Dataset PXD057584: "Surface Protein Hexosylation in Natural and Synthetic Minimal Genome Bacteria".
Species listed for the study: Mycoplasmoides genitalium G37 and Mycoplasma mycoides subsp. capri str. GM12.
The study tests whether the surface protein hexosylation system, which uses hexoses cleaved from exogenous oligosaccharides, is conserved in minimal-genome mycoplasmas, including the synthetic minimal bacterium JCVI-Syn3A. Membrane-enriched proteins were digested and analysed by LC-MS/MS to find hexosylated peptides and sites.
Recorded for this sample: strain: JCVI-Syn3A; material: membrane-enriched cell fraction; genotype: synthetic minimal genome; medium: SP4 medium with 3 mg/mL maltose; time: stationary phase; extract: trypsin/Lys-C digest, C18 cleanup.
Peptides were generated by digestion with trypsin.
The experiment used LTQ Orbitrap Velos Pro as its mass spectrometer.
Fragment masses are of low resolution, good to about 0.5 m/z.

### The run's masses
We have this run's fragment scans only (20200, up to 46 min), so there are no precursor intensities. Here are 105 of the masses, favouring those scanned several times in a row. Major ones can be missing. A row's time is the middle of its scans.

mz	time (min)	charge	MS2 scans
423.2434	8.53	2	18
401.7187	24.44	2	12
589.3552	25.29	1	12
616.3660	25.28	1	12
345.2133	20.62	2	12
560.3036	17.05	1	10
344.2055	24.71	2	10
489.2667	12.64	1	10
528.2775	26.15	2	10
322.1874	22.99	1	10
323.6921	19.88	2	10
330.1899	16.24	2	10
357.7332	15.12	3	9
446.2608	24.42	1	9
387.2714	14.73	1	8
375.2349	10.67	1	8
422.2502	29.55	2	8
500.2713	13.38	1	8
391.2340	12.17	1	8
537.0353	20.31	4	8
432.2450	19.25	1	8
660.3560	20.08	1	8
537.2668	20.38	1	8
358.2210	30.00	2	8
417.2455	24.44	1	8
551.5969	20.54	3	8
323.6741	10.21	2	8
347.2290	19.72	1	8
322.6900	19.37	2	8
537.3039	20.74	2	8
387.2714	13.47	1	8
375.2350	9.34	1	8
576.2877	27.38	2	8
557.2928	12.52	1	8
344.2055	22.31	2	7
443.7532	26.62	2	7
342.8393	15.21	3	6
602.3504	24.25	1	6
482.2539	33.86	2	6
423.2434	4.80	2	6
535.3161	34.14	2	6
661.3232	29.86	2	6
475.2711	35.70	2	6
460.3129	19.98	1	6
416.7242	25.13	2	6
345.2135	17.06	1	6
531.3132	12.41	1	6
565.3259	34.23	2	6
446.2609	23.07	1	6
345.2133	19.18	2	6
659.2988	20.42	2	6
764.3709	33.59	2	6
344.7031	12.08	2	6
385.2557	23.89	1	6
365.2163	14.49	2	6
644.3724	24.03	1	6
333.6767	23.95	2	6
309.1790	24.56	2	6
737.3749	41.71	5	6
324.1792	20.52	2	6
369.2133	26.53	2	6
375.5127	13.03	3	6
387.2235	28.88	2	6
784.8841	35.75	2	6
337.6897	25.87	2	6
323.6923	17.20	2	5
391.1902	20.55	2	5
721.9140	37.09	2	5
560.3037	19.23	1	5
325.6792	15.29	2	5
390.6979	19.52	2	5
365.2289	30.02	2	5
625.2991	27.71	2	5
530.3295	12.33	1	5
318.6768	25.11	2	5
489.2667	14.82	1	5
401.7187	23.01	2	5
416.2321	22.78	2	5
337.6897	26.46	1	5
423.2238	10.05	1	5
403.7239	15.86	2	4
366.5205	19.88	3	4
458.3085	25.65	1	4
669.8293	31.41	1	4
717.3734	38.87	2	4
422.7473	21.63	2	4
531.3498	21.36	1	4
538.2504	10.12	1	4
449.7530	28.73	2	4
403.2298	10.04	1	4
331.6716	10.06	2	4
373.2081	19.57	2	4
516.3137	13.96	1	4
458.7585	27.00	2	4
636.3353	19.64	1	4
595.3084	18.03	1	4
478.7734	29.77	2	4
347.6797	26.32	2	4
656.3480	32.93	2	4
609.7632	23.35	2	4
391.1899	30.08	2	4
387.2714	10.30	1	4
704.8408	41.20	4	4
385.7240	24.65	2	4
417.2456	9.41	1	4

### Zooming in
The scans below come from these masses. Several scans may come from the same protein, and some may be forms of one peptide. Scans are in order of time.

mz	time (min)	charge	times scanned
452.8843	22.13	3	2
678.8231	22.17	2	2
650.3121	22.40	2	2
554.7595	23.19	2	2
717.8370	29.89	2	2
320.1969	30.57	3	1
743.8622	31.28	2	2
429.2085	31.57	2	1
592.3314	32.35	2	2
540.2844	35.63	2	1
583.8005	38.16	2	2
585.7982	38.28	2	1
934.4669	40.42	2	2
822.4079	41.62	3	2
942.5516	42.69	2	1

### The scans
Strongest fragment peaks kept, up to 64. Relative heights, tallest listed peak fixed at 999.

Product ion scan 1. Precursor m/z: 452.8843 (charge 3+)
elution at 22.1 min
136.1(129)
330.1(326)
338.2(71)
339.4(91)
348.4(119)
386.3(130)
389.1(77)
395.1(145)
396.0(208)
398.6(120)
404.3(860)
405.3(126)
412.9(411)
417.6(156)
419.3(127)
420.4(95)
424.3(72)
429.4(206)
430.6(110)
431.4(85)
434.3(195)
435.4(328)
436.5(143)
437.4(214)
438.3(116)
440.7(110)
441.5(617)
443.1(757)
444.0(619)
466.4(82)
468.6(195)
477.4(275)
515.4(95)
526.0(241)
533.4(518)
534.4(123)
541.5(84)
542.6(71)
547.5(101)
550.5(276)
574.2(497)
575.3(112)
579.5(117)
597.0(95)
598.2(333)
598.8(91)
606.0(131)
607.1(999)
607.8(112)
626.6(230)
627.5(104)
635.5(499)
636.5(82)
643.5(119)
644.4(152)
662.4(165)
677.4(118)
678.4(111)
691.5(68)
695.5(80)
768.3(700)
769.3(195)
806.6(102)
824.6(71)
Ions assigned:
404.3	y4
533.4	y5 +E
662.4	y6 +E
389.1	y7++ +N
550.5	y9++ +HE[Carbamidomethyl]
607.1	y10++ +I
635.5	y11++ +G
424.3	y11+++
395.1	b4
695.5	b6 +E[Carbamidomethyl]N
348.4	b6++
824.6	b7 +E
412.9	b7++
477.4	b8++ +E
606.0	b11++ +GTV
386.3	y4-H2O
515.4	y5-H2O
405.3	y4 iso1
534.4	y5 iso1
Suggested sequence: SGIHE[Carbamidomethyl]NEEGTVK (0.40); or SGIH[Carbamidomethyl]ENEEGTVK (0.30); or other (0.30)
Same sequence; the site is what is uncertain.
Protein: Transcription termination/antitermination protein NusG (nusG, A0AAE2EHJ6, Mycoplasma mycoides), if the peptide is right

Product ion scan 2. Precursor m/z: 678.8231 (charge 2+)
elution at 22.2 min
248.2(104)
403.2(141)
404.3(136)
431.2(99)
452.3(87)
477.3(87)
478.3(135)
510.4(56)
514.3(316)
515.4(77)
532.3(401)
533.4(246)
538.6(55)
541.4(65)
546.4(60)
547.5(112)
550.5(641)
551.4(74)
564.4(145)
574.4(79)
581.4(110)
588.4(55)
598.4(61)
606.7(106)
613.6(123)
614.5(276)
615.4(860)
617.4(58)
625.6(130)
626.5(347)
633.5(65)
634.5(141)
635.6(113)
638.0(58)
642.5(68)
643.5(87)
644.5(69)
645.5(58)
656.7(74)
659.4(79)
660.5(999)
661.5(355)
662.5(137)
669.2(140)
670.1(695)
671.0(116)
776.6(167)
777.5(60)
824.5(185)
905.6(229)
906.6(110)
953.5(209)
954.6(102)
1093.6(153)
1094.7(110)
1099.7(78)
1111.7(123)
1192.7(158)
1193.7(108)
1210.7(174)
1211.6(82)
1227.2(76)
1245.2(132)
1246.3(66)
Ions assigned:
533.4	y5
662.5	y6 +E
776.6	y7 +N
905.6	y8 +E
1099.7	y9 +H[Carbamidomethyl]
550.5	y9++
452.3	b4
581.4	b5 +E
824.5	b7 +NE
953.5	b8 +E
477.3	b8++
1111.7	b10 +GT
1210.7	b11 +V
541.4	y9-H2O++
626.5	y11-H2O++
564.4	b5-NH3
1093.6	b10-H2O
1192.7	b11-H2O
670.1	precursor-H2O++
777.5	y7 iso1
906.6	y8 iso1
954.6	b8 iso1
1094.7	b10-H2O iso1
1211.6	b11 iso1
Suggested sequence: SGIH[Carbamidomethyl]ENEEGTVK (0.90)
Protein: Transcription termination/antitermination protein NusG (nusG, A0AAE2EHJ6, Mycoplasma mycoides)

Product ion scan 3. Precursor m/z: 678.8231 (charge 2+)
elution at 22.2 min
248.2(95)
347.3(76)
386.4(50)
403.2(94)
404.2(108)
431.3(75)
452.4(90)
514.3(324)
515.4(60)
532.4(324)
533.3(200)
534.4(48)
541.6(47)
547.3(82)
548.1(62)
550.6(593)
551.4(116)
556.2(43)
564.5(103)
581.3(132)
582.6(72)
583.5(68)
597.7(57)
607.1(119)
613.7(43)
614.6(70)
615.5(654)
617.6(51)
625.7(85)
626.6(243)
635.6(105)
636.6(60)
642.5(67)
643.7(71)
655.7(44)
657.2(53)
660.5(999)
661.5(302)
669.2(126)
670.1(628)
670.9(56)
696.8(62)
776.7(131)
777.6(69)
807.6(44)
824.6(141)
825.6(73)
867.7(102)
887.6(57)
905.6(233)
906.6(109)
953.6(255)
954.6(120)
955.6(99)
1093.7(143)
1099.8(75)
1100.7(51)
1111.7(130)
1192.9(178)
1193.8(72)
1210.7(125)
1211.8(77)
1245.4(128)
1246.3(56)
The same precursor as scan 2 and at about the same time. The peaks in common include scan 2's b7, b8, b10, b11, y7, y8, y9 and y9++.
Ions assigned:
347.3	y3 +TVK
404.2	y4 +G
776.7	y7 +NEE
905.6	y8 +E
1099.8	y9 +H[Carbamidomethyl]
550.6	y9++
607.1	y10++ +I
635.6	y11++ +G
452.4	b4
581.3	b5 +E
824.6	b7 +NE
953.6	b8 +E
1111.7	b10 +GT
1210.7	b11 +V
386.4	y4-H2O
887.6	y8-H2O
626.6	y11-H2O++
807.6	b7-NH3
1093.7	b10-H2O
670.1	precursor-H2O++
777.6	y7 iso1
825.6	b7 iso1
906.6	y8 iso1
954.6	b8 iso1
1100.7	y9 iso1
1211.8	b11 iso1
Suggested sequence: SGIH[Carbamidomethyl]ENEEGTVK (0.85); or other (0.15)
Protein: Transcription termination/antitermination protein NusG (nusG, A0AAE2EHJ6, Mycoplasma mycoides)

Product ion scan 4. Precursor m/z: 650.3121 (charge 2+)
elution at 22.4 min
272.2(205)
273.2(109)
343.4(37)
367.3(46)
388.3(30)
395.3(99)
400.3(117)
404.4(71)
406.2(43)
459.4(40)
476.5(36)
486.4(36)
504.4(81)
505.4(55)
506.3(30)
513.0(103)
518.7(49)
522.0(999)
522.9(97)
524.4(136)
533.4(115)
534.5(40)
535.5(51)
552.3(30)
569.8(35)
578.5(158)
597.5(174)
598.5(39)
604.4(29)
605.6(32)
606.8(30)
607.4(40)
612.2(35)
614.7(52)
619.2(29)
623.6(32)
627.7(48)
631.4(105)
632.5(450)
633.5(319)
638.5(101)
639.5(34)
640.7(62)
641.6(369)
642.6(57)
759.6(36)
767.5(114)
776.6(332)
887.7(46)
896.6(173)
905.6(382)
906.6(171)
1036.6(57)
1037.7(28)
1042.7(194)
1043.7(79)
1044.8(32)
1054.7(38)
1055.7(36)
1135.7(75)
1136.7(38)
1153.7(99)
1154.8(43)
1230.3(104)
Compared with scan 2, the neutral mass is about 57.02 Da lighter. Recurring here: scan 2's y5, y7 and y8. Shifted by that mass: scan 2's b4 to 395.3, b5 to 524.4, b7 to 767.5, b8 to 896.6, b10 to 1054.7.
Ions assigned:
404.4	y4
533.4	y5 +E
776.6	y7 +NE
905.6	y8 +E
1042.7	y9 +H
522.0	y9++
578.5	y10++ +I
395.3	b4
524.4	b5 +E
638.5	b6 +N
767.5	b7 +E
896.6	b8 +E
1054.7	b10 +GT
1153.7	b11 +V
513.0	y9-H2O++
1036.6	b10-H2O
1135.7	b11-H2O
641.6	precursor-H2O++
534.5	y5 iso1
639.5	b6 iso1
906.6	y8 iso1
1037.7	b10-H2O iso1
1043.7	y9 iso1
1154.8	b11 iso1
Suggested sequence: SGIHENEEGTVK (0.99)
Protein: Transcription termination/antitermination protein NusG (nusG, A0AAE2EHJ6, Mycoplasma mycoides)

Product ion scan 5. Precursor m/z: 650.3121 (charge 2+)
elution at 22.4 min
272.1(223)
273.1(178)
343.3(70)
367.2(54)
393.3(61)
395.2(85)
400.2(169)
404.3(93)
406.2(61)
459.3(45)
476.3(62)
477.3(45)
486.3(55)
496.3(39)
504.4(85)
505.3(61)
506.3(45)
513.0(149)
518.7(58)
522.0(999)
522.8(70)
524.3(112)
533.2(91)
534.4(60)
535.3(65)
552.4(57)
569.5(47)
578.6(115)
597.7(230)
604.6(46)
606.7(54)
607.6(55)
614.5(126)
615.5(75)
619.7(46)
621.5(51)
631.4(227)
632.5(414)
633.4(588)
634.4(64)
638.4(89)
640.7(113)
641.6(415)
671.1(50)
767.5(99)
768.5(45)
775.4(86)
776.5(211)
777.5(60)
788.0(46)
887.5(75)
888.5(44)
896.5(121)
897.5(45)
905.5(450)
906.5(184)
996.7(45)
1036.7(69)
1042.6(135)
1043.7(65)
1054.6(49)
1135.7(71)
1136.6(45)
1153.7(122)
Same precursor as scan 4 and at about the same time. Recurring here: scan 4's b11, y4, y5, y7, y8, y9, y9++ and y10++.
Ions assigned:
404.3	y4
533.2	y5 +E
776.5	y7 +NE
905.5	y8 +E
1042.6	y9 +H
522.0	y9++
578.6	y10++ +I
395.2	b4
524.3	b5 +E
638.4	b6 +N
767.5	b7 +E
896.5	b8 +E
1054.6	b10 +GT
1153.7	b11 +V
887.5	y8-H2O
513.0	y9-H2O++
621.5	b6-NH3
1135.7	b11-H2O
367.2	a4
496.3	a5
641.6	precursor-H2O++
768.5	b7 iso1
777.5	y7 iso1
897.5	b8 iso1
906.5	y8 iso1
1043.7	y9 iso1
Suggested sequence: SGIHENEEGTVK (0.99)
Protein: Transcription termination/antitermination protein NusG (nusG, A0AAE2EHJ6, Mycoplasma mycoides)

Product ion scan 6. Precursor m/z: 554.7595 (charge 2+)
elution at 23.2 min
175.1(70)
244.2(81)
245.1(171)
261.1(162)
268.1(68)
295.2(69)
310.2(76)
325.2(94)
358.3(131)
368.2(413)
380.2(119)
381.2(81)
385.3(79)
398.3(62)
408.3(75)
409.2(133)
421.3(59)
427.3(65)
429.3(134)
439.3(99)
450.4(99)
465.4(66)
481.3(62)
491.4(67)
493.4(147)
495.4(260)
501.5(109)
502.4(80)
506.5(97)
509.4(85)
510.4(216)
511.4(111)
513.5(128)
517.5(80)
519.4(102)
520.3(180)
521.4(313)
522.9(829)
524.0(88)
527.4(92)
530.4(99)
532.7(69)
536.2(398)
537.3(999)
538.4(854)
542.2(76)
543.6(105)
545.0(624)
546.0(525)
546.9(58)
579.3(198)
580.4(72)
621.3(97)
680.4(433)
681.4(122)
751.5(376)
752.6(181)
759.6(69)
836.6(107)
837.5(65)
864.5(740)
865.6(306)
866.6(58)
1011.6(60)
Ions assigned:
465.4	y4
579.3	y6 +GG
680.4	y7 +T
751.5	y8 +A
864.5	y9 +L
1011.6	y10 +M[Oxidation]
506.5	y10++
245.1	b2 +PM[Oxidation]
358.3	b3 +L
429.3	b4 +A
530.4	b5 +T
580.4	y6 iso1
681.4	y7 iso1
752.6	y8 iso1
865.6	y9 iso1
Suggested sequence: PM[Oxidation]LATGGSAC[Carbamidomethyl]K (0.99)
Protein: Uracil phosphoribosyltransferase (upp, Q6MS86, Mycoplasma mycoides)

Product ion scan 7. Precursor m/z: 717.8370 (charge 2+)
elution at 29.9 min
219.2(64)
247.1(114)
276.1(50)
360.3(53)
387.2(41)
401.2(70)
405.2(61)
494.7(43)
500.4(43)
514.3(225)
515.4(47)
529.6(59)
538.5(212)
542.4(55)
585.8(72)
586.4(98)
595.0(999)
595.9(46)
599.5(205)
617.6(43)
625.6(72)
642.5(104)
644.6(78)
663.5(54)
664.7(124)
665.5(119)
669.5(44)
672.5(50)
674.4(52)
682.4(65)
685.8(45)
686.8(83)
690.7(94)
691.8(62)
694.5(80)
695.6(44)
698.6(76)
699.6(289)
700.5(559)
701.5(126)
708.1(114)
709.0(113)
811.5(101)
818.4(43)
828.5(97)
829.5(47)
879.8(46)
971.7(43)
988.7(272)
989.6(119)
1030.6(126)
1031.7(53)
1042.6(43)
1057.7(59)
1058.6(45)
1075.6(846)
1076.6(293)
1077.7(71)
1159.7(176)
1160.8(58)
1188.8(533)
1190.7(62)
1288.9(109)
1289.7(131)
Ions assigned:
276.1	y2 +EK
405.2	y3 +E
542.4	y4 +H
599.5	y5 +G
700.5	y6 +T
828.5	y7 +Q
988.7	y8 +C[Carbamidomethyl]
1075.6	y9 +S
538.5	y9++
1188.8	y10 +I
595.0	y10++
644.6	y11++ +V
247.1	b2 +FV
360.3	b3 +I
1030.6	b9
1159.7	b10 +E
1288.9	b11 +E
682.4	y6-H2O
811.5	y7-NH3
971.7	y8-NH3
1057.7	y9-H2O
219.2	a2
701.5	y6 iso1
829.5	y7 iso1
989.6	y8 iso1
1031.7	b9 iso1
1076.6	y9 iso1
1160.8	b10 iso1
Suggested sequence: FVISC[Carbamidomethyl]QTGHEEK (0.99)
Protein: Transcription termination/antitermination protein NusG (nusG, A0AAE2EHJ6, Mycoplasma mycoides)

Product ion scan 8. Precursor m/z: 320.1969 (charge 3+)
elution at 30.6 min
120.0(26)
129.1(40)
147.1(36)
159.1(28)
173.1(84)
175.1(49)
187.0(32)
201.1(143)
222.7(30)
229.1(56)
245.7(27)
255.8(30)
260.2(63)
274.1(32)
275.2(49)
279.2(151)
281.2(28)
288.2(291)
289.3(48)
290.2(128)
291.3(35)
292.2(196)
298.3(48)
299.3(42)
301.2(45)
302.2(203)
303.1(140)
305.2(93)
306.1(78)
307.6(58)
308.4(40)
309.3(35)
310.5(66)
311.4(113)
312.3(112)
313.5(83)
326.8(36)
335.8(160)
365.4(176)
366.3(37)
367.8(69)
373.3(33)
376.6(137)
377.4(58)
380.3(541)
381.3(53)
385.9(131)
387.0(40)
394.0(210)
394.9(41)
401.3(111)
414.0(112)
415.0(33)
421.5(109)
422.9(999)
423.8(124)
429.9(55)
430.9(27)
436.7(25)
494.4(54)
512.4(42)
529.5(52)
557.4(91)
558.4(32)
Ions assigned:
175.1	y1 +R
401.3	b3 +MRI
201.1	b3++
557.4	b4 +R
279.2	b4++
288.2	y2 or b2
Suggested sequence: MRIRNIR (0.35); or other (0.65)
Protein: tRNA (guanine-N(7)-)-methyltransferase (trmB, Q7NBG2, Mycoplasmoides gallisepticum), if the peptide is right

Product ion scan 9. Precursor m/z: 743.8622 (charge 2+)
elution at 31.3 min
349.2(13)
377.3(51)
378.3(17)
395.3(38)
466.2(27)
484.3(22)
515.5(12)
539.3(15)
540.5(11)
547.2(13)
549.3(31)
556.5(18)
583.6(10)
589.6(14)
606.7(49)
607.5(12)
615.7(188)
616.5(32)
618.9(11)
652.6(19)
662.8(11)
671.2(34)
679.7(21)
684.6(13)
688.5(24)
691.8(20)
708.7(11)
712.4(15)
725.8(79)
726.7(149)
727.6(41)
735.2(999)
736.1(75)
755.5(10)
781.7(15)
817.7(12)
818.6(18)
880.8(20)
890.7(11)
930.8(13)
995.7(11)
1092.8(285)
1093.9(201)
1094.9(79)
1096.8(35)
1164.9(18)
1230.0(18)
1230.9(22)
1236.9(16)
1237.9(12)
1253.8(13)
Ions assigned:
880.8	y8
1092.8	y10 +PD
615.7	y11++ +H
679.7	y12++ +Q
395.3	b3 +EQH
377.3	b3-H2O
688.5	b6-H2O
735.2	precursor-H2O++
1093.9	y10 iso1
Suggested sequence: EQHPDVEIYAASK (0.99)
Protein: Uracil phosphoribosyltransferase (upp, Q6MS86, Mycoplasma mycoides)

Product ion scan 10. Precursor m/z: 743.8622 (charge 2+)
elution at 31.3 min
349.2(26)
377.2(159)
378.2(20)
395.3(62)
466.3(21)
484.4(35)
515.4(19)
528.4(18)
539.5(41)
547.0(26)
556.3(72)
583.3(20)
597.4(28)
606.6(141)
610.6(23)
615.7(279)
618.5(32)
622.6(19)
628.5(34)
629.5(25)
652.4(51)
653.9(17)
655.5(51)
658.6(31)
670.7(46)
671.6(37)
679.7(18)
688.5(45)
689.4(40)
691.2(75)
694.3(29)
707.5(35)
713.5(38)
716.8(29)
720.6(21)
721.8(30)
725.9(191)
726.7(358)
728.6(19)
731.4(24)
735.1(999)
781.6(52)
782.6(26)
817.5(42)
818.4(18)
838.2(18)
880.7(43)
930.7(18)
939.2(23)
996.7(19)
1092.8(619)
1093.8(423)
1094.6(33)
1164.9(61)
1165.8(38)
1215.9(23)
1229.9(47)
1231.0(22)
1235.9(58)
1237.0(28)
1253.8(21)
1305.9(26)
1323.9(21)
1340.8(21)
Same precursor as scan 9 and at about the same time. The peaks in common include that scan's b3, y8, y10 and y11++.
Ions assigned:
539.5	y5
652.4	y6 +I
781.6	y7 +E
880.7	y8 +V
1092.8	y10 +PD
1229.9	y11 +H
615.7	y11++
395.3	b3 +EQH
1253.8	b11
606.6	y11-H2O++
377.2	b3-H2O
688.5	b6-H2O
817.5	b7-H2O
930.7	b8-H2O
1235.9	b11-H2O
1323.9	b12-NH3
735.1	precursor-H2O++
782.6	y7 iso1
1093.8	y10 iso1
1231.0	y11 iso1
1237.0	b11-H2O iso1
Suggested sequence: EQHPDVEIYAASK (0.99)
Protein: Uracil phosphoribosyltransferase (upp, Q6MS86, Mycoplasma mycoides)

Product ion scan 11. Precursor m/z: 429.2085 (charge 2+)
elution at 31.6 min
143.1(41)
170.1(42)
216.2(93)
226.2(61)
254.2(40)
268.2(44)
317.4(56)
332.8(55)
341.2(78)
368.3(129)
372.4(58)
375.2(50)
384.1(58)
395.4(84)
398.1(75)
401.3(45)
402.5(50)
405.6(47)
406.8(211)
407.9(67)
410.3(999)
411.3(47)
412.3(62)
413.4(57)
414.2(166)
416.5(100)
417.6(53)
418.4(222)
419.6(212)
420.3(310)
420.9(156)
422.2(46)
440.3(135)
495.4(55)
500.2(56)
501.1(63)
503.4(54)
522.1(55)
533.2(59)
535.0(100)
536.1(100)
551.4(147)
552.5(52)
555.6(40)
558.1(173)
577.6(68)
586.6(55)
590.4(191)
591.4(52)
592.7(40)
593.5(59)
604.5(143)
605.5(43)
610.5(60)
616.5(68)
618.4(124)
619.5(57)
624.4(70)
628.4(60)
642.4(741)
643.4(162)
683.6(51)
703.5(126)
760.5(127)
Ions assigned:
418.4	y4
590.4	y6 +GD
703.5	y7 +L
760.5	y8 +G
440.3	b5
683.6	b8 +AGD
401.3	y4-NH3
412.3	a5
420.3	precursor-H2O++
591.4	y6 iso1
Suggested sequence: PGLGDAGDR (0.99)
Protein: Uracil phosphoribosyltransferase (upp, Q6MS86, Mycoplasma mycoides)

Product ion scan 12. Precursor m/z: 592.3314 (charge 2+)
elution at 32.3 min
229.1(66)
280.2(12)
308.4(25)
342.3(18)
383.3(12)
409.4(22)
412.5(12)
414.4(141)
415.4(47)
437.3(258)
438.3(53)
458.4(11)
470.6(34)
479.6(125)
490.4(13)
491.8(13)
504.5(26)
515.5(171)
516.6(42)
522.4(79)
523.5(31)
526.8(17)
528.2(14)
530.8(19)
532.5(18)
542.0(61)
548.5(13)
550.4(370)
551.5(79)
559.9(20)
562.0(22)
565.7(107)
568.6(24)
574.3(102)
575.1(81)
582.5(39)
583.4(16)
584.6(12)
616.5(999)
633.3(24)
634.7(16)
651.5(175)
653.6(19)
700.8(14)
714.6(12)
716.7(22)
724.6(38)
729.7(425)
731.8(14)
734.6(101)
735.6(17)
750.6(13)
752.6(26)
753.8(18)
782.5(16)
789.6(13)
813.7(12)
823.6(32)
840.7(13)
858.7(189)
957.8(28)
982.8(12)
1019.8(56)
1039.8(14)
Ions assigned:
414.4	y4
515.5	y5 +T
616.5	y6 +T
729.7	y7 +I
858.7	y8 +E
957.8	y9 +V
479.6	y9++
568.6	b5
308.4	b3-H2O
437.3	b4-H2O
550.4	b5-H2O
651.5	b6-H2O
752.6	b7-H2O
1019.8	b10-H2O
415.4	y4 iso1
438.3	b4-H2O iso1
516.6	y5 iso1
551.5	b5-H2O iso1
Suggested sequence: EPVEITTPVAK (0.99)
Protein: Uracil phosphoribosyltransferase (upp, Q6MS86, Mycoplasma mycoides)

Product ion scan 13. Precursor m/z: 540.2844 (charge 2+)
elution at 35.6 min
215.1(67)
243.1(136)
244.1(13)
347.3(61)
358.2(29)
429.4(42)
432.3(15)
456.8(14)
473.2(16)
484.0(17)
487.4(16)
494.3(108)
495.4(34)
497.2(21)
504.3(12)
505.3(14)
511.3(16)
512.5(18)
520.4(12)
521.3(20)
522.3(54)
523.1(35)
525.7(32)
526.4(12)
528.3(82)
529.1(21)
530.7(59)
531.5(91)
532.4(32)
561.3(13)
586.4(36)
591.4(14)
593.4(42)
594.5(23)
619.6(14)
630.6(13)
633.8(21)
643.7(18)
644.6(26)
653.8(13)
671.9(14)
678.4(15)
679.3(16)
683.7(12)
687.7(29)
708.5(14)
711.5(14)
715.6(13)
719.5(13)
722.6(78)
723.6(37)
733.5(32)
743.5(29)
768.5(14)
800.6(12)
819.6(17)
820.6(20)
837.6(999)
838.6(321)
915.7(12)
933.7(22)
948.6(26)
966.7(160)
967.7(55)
Ions assigned:
347.3	y3 +SIK
494.3	y4 +F
593.4	y5 +V
722.6	y6 +E
837.6	y7 +D
966.7	y8 +E
243.1	b2 +IE
358.2	b3 +D
586.4	b5 +EV
733.5	b6 +F
933.7	b8 +SI
948.6	y8-H2O
215.1	a2
531.5	precursor-H2O++
495.4	y4 iso1
723.6	y6 iso1
838.6	y7 iso1
967.7	y8 iso1
Suggested sequence: IEDEVFSIK (0.99)
Protein: Transcription termination/antitermination protein NusG (nusG, A0AAE2EHJ6, Mycoplasma mycoides)

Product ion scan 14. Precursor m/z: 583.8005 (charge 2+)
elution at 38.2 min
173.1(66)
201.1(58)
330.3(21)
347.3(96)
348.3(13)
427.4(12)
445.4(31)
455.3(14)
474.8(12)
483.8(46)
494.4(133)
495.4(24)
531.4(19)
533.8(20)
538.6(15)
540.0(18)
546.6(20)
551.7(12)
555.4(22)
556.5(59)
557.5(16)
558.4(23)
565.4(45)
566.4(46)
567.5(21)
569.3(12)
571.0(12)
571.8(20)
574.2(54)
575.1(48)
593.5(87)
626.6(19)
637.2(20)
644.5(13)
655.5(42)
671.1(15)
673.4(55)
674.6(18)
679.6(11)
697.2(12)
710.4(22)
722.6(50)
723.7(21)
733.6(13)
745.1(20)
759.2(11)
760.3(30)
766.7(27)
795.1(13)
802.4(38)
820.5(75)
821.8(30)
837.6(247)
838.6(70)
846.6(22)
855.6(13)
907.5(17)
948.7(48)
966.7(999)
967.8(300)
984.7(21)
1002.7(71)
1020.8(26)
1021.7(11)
Relative to scan 13, the neutral mass is about 87.03 Da heavier. Recurring here: that scan's y3, y4, y5, y6, y7 and y8. Shifted by that mass: that scan's b3 to 445.4 (b4 here), b5 to 673.4 (b6 here), b8 to 1020.8 (b9 here).
Ions assigned:
347.3	y3 +SIK
494.4	y4 +F
593.5	y5 +V
722.6	y6 +E
837.6	y7 +D
966.7	y8 +E
483.8	y8++
201.1	b2 +SI
445.4	b4 +ED
574.2	b5 +E
673.4	b6 +V
1020.8	b9 +FSI
948.7	y8-H2O
655.5	b6-H2O
802.4	b7-H2O
1002.7	b9-H2O
495.4	y4 iso1
674.6	b6 iso1
723.7	y6 iso1
838.6	y7 iso1
967.8	y8 iso1
1021.7	b9 iso1
Suggested sequence: SIEDEVFSIK (0.99)
Protein: Transcription termination/antitermination protein NusG (nusG, A0AAE2EHJ6, Mycoplasma mycoides)

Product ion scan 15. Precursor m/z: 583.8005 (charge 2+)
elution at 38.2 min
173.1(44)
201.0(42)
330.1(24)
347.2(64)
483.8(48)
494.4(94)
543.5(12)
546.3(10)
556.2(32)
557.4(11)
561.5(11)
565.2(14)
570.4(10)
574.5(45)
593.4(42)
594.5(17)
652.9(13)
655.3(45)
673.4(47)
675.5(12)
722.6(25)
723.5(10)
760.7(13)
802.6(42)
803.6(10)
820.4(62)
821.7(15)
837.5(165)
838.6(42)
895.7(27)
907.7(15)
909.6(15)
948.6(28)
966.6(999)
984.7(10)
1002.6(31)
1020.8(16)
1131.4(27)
The same precursor as scan 14 and at about the same time. Recurring here: that scan's b6, y3, y4, y5, y6, y7, y8 and y8++.
Ions assigned:
347.2	y3 +SIK
494.4	y4 +F
593.4	y5 +V
722.6	y6 +E
837.5	y7 +D
966.6	y8 +E
483.8	y8++
201.0	b2 +SI
574.5	b5 +EDE
673.4	b6 +V
948.6	y8-H2O
556.2	b5-H2O
655.3	b6-H2O
802.6	b7-H2O
1002.6	b9-H2O
173.1	a2
557.4	b5-H2O iso1
594.5	y5 iso1
723.5	y6 iso1
803.6	b7-H2O iso1
838.6	y7 iso1
Suggested sequence: SIEDEVFSIK (0.99)
Protein: Transcription termination/antitermination protein NusG (nusG, A0AAE2EHJ6, Mycoplasma mycoides)

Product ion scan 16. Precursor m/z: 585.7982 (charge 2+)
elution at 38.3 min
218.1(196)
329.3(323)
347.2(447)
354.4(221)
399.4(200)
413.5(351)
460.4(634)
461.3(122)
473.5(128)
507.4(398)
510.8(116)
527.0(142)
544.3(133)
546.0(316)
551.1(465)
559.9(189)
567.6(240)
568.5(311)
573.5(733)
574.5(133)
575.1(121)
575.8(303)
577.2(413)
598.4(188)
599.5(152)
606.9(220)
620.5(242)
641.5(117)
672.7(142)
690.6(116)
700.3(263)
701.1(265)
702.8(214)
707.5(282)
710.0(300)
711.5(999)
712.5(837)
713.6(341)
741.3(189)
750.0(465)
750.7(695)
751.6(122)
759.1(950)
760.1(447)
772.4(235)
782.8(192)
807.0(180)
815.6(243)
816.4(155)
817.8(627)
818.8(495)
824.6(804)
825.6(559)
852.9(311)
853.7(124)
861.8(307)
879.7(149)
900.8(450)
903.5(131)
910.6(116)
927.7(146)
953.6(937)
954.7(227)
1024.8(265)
Ions assigned:
218.1	y2 +AK
347.2	y3 +E
460.4	y4 +L
573.5	y5 +I
702.8	y6 +E
817.8	y7 +D
354.4	b3 +[Gln->pyro-Glu]-QLE
598.4	b5 +DE
711.5	b6 +I
824.6	b7 +L
953.6	b8 +E
1024.8	b9 +A
577.2	precursor-H2O++
461.3	y4 iso1
574.5	y5 iso1
954.7	b8 iso1
Suggested sequence: [Gln->pyro-Glu]-QLEDEILEAK (0.95)
Protein: Transcription termination/antitermination protein NusG (nusG, A0AAE2EHJ6, Mycoplasma mycoides)

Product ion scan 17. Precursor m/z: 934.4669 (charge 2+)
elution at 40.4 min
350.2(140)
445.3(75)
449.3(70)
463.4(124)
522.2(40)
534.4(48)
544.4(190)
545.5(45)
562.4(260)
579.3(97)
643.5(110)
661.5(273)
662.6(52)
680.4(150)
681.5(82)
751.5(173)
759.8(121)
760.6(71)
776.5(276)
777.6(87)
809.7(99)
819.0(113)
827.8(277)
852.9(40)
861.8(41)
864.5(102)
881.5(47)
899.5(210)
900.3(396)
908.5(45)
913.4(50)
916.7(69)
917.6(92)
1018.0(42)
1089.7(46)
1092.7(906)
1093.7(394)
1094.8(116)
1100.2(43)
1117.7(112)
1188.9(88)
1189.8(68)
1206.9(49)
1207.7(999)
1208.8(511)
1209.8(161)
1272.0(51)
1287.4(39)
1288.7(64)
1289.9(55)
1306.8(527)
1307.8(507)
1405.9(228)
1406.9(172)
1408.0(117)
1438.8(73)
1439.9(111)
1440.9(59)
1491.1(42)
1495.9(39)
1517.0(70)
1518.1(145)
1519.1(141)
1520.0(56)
Against scan 6, the neutral mass is about 759.41 Da heavier. Recurring here: scan 6's y6, y7, y8 and y9. Shifted by that mass: that scan's b3 to 1117.7 (b10 here), b4 to 1188.9 (b11 here).
Ions assigned:
579.3	y6
680.4	y7 +T
751.5	y8 +A
864.5	y9 +L
1092.7	y11 +PM
1207.7	y12 +D
1306.8	y13 +V
1405.9	y14 +V
809.7	y16++ +VI
350.2	b3 +SYV
463.4	b4 +I
562.4	b5 +V
661.5	b6 +V
776.5	b7 +D
1117.7	b10 +PML
1188.9	b11 +A
1491.1	b15
1288.7	y13-H2O
445.3	b4-H2O
544.4	b5-H2O
643.5	b6-H2O
1272.0	b12-H2O
534.4	a5
1089.7	a10
545.5	b5-H2O iso1
681.5	y7 iso1
777.6	b7 iso1
1093.7	y11 iso1
1189.8	b11 iso1
1208.8	y12 iso1
1307.8	y13 iso1
1406.9	y14 iso1
Suggested sequence: SYVIVVDPMLATGGSAC[Carbamidomethyl]K (0.99)
Protein: Uracil phosphoribosyltransferase (upp, Q6MS86, Mycoplasma mycoides)

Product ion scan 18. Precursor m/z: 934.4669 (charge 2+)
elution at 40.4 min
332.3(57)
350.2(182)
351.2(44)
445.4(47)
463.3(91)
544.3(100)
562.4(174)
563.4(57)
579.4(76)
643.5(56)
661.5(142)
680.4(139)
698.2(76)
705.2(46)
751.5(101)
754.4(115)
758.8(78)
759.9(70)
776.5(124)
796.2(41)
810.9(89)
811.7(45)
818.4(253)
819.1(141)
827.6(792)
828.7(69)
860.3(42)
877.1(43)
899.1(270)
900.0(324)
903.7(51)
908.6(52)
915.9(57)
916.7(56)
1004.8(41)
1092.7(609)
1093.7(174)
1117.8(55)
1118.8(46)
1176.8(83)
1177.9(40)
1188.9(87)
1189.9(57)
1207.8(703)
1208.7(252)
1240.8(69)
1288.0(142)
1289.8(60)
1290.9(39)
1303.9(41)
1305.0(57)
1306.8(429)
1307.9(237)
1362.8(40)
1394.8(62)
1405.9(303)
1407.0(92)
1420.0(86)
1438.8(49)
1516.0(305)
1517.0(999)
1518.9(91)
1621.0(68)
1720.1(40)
Same precursor as scan 17 and at about the same time. Recurring here: scan 17's b11, y6, y7, y8, y11, y12, y13 and y14.
Ions assigned:
579.4	y6
680.4	y7 +T
751.5	y8 +A
1092.7	y11 +PML
1207.8	y12 +D
1306.8	y13 +V
1405.9	y14 +V
1518.9	y15 +I
350.2	b3 +SYV
463.3	b4 +I
661.5	b6 +VV
776.5	b7 +D
1004.8	b9 +PM
1117.8	b10 +L
1188.9	b11 +A
1289.8	b12 +T
332.3	b3-H2O
445.4	b4-H2O
544.3	b5-H2O
643.5	b6-H2O
562.4	y6-NH3 or b5
351.2	b3 iso1
1093.7	y11 iso1
1118.8	b10 iso1
1189.9	b11 iso1
1208.7	y12 iso1
1290.9	b12 iso1
1307.9	y13 iso1
1407.0	y14 iso1
Suggested sequence: SYVIVVDPMLATGGSAC[Carbamidomethyl]K (0.99)
Protein: Uracil phosphoribosyltransferase (upp, Q6MS86, Mycoplasma mycoides)

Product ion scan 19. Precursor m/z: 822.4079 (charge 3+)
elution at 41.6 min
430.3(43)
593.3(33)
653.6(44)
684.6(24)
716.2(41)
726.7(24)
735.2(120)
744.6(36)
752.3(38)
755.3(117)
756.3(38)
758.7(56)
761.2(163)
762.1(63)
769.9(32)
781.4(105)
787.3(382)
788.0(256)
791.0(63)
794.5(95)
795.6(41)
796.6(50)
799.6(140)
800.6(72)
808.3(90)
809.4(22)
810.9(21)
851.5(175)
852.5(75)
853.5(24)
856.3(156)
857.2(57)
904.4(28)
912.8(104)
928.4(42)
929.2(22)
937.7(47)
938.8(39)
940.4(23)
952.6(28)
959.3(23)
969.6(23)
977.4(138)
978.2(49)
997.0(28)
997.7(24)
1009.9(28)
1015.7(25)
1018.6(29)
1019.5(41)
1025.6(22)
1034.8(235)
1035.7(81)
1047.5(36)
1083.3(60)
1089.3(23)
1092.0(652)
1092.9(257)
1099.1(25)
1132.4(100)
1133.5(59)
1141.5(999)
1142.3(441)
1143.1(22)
Ions assigned:
430.3	y4
593.3	y5 +Y
794.5	y7 +NS
851.5	y8 +G
653.6	y12++
735.2	y13++ +Y
799.6	y14++ +E
856.3	y15++ +I
912.8	y16++ +L
977.4	y17++ +E
1034.8	y18++ +D
1092.0	y19++ +N
1141.5	y20++ +V
761.2	y20+++
997.7	b9
808.3	b14++
1018.6	b18++
755.3	b7 or y20-H2O+++
795.6	y7 iso1
852.5	y8 iso1
Suggested sequence: AIVNDELIEYAHFVGNSYGTPR (0.99)
Protein: Guanylate kinase (gmk, Q6MU25, Mycoplasma mycoides)

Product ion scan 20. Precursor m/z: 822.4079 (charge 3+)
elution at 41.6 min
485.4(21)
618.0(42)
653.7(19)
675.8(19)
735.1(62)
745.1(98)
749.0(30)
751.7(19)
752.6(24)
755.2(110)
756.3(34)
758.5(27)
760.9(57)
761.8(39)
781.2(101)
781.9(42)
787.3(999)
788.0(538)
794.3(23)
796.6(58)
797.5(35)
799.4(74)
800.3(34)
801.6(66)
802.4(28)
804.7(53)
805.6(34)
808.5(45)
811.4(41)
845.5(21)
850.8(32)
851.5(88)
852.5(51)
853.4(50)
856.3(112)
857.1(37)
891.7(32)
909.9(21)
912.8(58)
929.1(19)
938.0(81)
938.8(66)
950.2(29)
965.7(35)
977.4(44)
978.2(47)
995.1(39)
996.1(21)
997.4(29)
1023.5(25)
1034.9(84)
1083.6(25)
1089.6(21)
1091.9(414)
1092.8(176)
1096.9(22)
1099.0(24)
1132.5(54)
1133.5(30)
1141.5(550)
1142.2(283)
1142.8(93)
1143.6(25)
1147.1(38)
Same precursor as scan 19 and at about the same time. Recurring here: scan 19's b9, y7, y8, y15++, y18++, y19++ and y20++.
Ions assigned:
794.3	y7
851.5	y8 +G
618.0	y11++ +HFV
856.3	y15++
1034.9	y18++ +DEL
1091.9	y19++ +N
1141.5	y20++ +V
755.2	b7
997.4	b9 +IE
756.3	b7 iso1
852.5	y8 iso1
Suggested sequence: AIVNDELIEYAHFVGNSYGTPR (0.99)
Protein: Guanylate kinase (gmk, Q6MU25, Mycoplasma mycoides)

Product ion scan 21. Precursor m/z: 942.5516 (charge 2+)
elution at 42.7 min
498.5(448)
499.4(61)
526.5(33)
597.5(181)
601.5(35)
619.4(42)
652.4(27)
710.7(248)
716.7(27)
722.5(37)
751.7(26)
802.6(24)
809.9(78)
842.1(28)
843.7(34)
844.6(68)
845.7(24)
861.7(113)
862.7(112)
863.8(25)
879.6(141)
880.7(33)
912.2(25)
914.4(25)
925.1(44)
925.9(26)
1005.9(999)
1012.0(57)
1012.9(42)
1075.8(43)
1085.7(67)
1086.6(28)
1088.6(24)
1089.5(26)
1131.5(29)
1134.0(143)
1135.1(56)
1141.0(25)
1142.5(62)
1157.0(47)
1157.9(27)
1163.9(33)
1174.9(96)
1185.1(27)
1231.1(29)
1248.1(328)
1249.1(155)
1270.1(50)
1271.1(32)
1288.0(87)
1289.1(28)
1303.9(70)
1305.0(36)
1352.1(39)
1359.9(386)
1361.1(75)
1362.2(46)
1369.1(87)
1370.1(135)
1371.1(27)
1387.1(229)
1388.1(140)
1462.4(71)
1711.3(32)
Ions assigned:
498.5	y4
597.5	y5 +V
710.7	y6 +L
809.9	y7 +V
1005.9	y9 +PV
1134.0	y10 +Q
1248.1	y11 +N
751.7	b7
879.6	b8 +Q
1075.8	b10 +PV
1174.9	b11 +V
1288.0	b12 +L
1387.1	b13 +V
1231.1	y11-NH3
619.4	b6-H2O
861.7	b8-H2O
1157.0	b11-H2O
1270.1	b12-H2O
1369.1	b13-H2O
1370.1	b13-NH3
499.4	y4 iso1
880.7	b8 iso1
1135.1	y10 iso1
1249.1	y11 iso1
1271.1	b12-H2O iso1
1289.1	b12 iso1
1371.1	b13-NH3 iso1
1388.1	b13 iso1
Suggested sequence: TTGYTINQPVVLVPILR (0.99)
Protein: Uracil phosphoribosyltransferase (upp, Q6MS86, Mycoplasma mycoides)

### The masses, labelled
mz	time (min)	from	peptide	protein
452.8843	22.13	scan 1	SGIHE[Carbamidomethyl]NEEGTVK (only a guess)	nusG, if the peptide is right
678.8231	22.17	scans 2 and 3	SGIH[Carbamidomethyl]ENEEGTVK	nusG
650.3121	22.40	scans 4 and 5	SGIHENEEGTVK	nusG
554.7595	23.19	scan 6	PM[Oxidation]LATGGSAC[Carbamidomethyl]K	upp
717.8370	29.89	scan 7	FVISC[Carbamidomethyl]QTGHEEK	nusG
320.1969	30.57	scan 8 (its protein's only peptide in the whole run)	MRIRNIR (only a guess)	trmB, if the peptide is right (rests on one peptide)
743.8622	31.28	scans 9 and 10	EQHPDVEIYAASK	upp
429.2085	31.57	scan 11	PGLGDAGDR	upp
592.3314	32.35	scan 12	EPVEITTPVAK	upp
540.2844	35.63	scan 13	IEDEVFSIK	nusG
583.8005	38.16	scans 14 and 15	SIEDEVFSIK	nusG
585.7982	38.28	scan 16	[Gln->pyro-Glu]-QLEDEILEAK	nusG
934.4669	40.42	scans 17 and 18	SYVIVVDPMLATGGSAC[Carbamidomethyl]K	upp
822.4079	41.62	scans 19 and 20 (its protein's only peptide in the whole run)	AIVNDELIEYAHFVGNSYGTPR	gmk (rests on one peptide)
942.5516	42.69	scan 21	TTGYTINQPVVLVPILR	upp

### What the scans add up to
- Scans 2, 3, 4, 5, 7, 13, 14, 15 and 16: 5 peptides of Transcription termination/antitermination protein NusG (nusG, A0AAE2EHJ6, Mycoplasma mycoides). These scans cover residues 8-17, 21-32, 45-54 and 167-178 of its 213 residues. Scan 1 may belong here too.
- Scans 6, 9, 10, 11, 12, 17, 18 and 21: 6 peptides of Uracil phosphoribosyltransferase (upp, Q6MS86, Mycoplasma mycoides). These scans cover residues 50-77, 123-140, 170-182 and 194-202 of its 207 residues.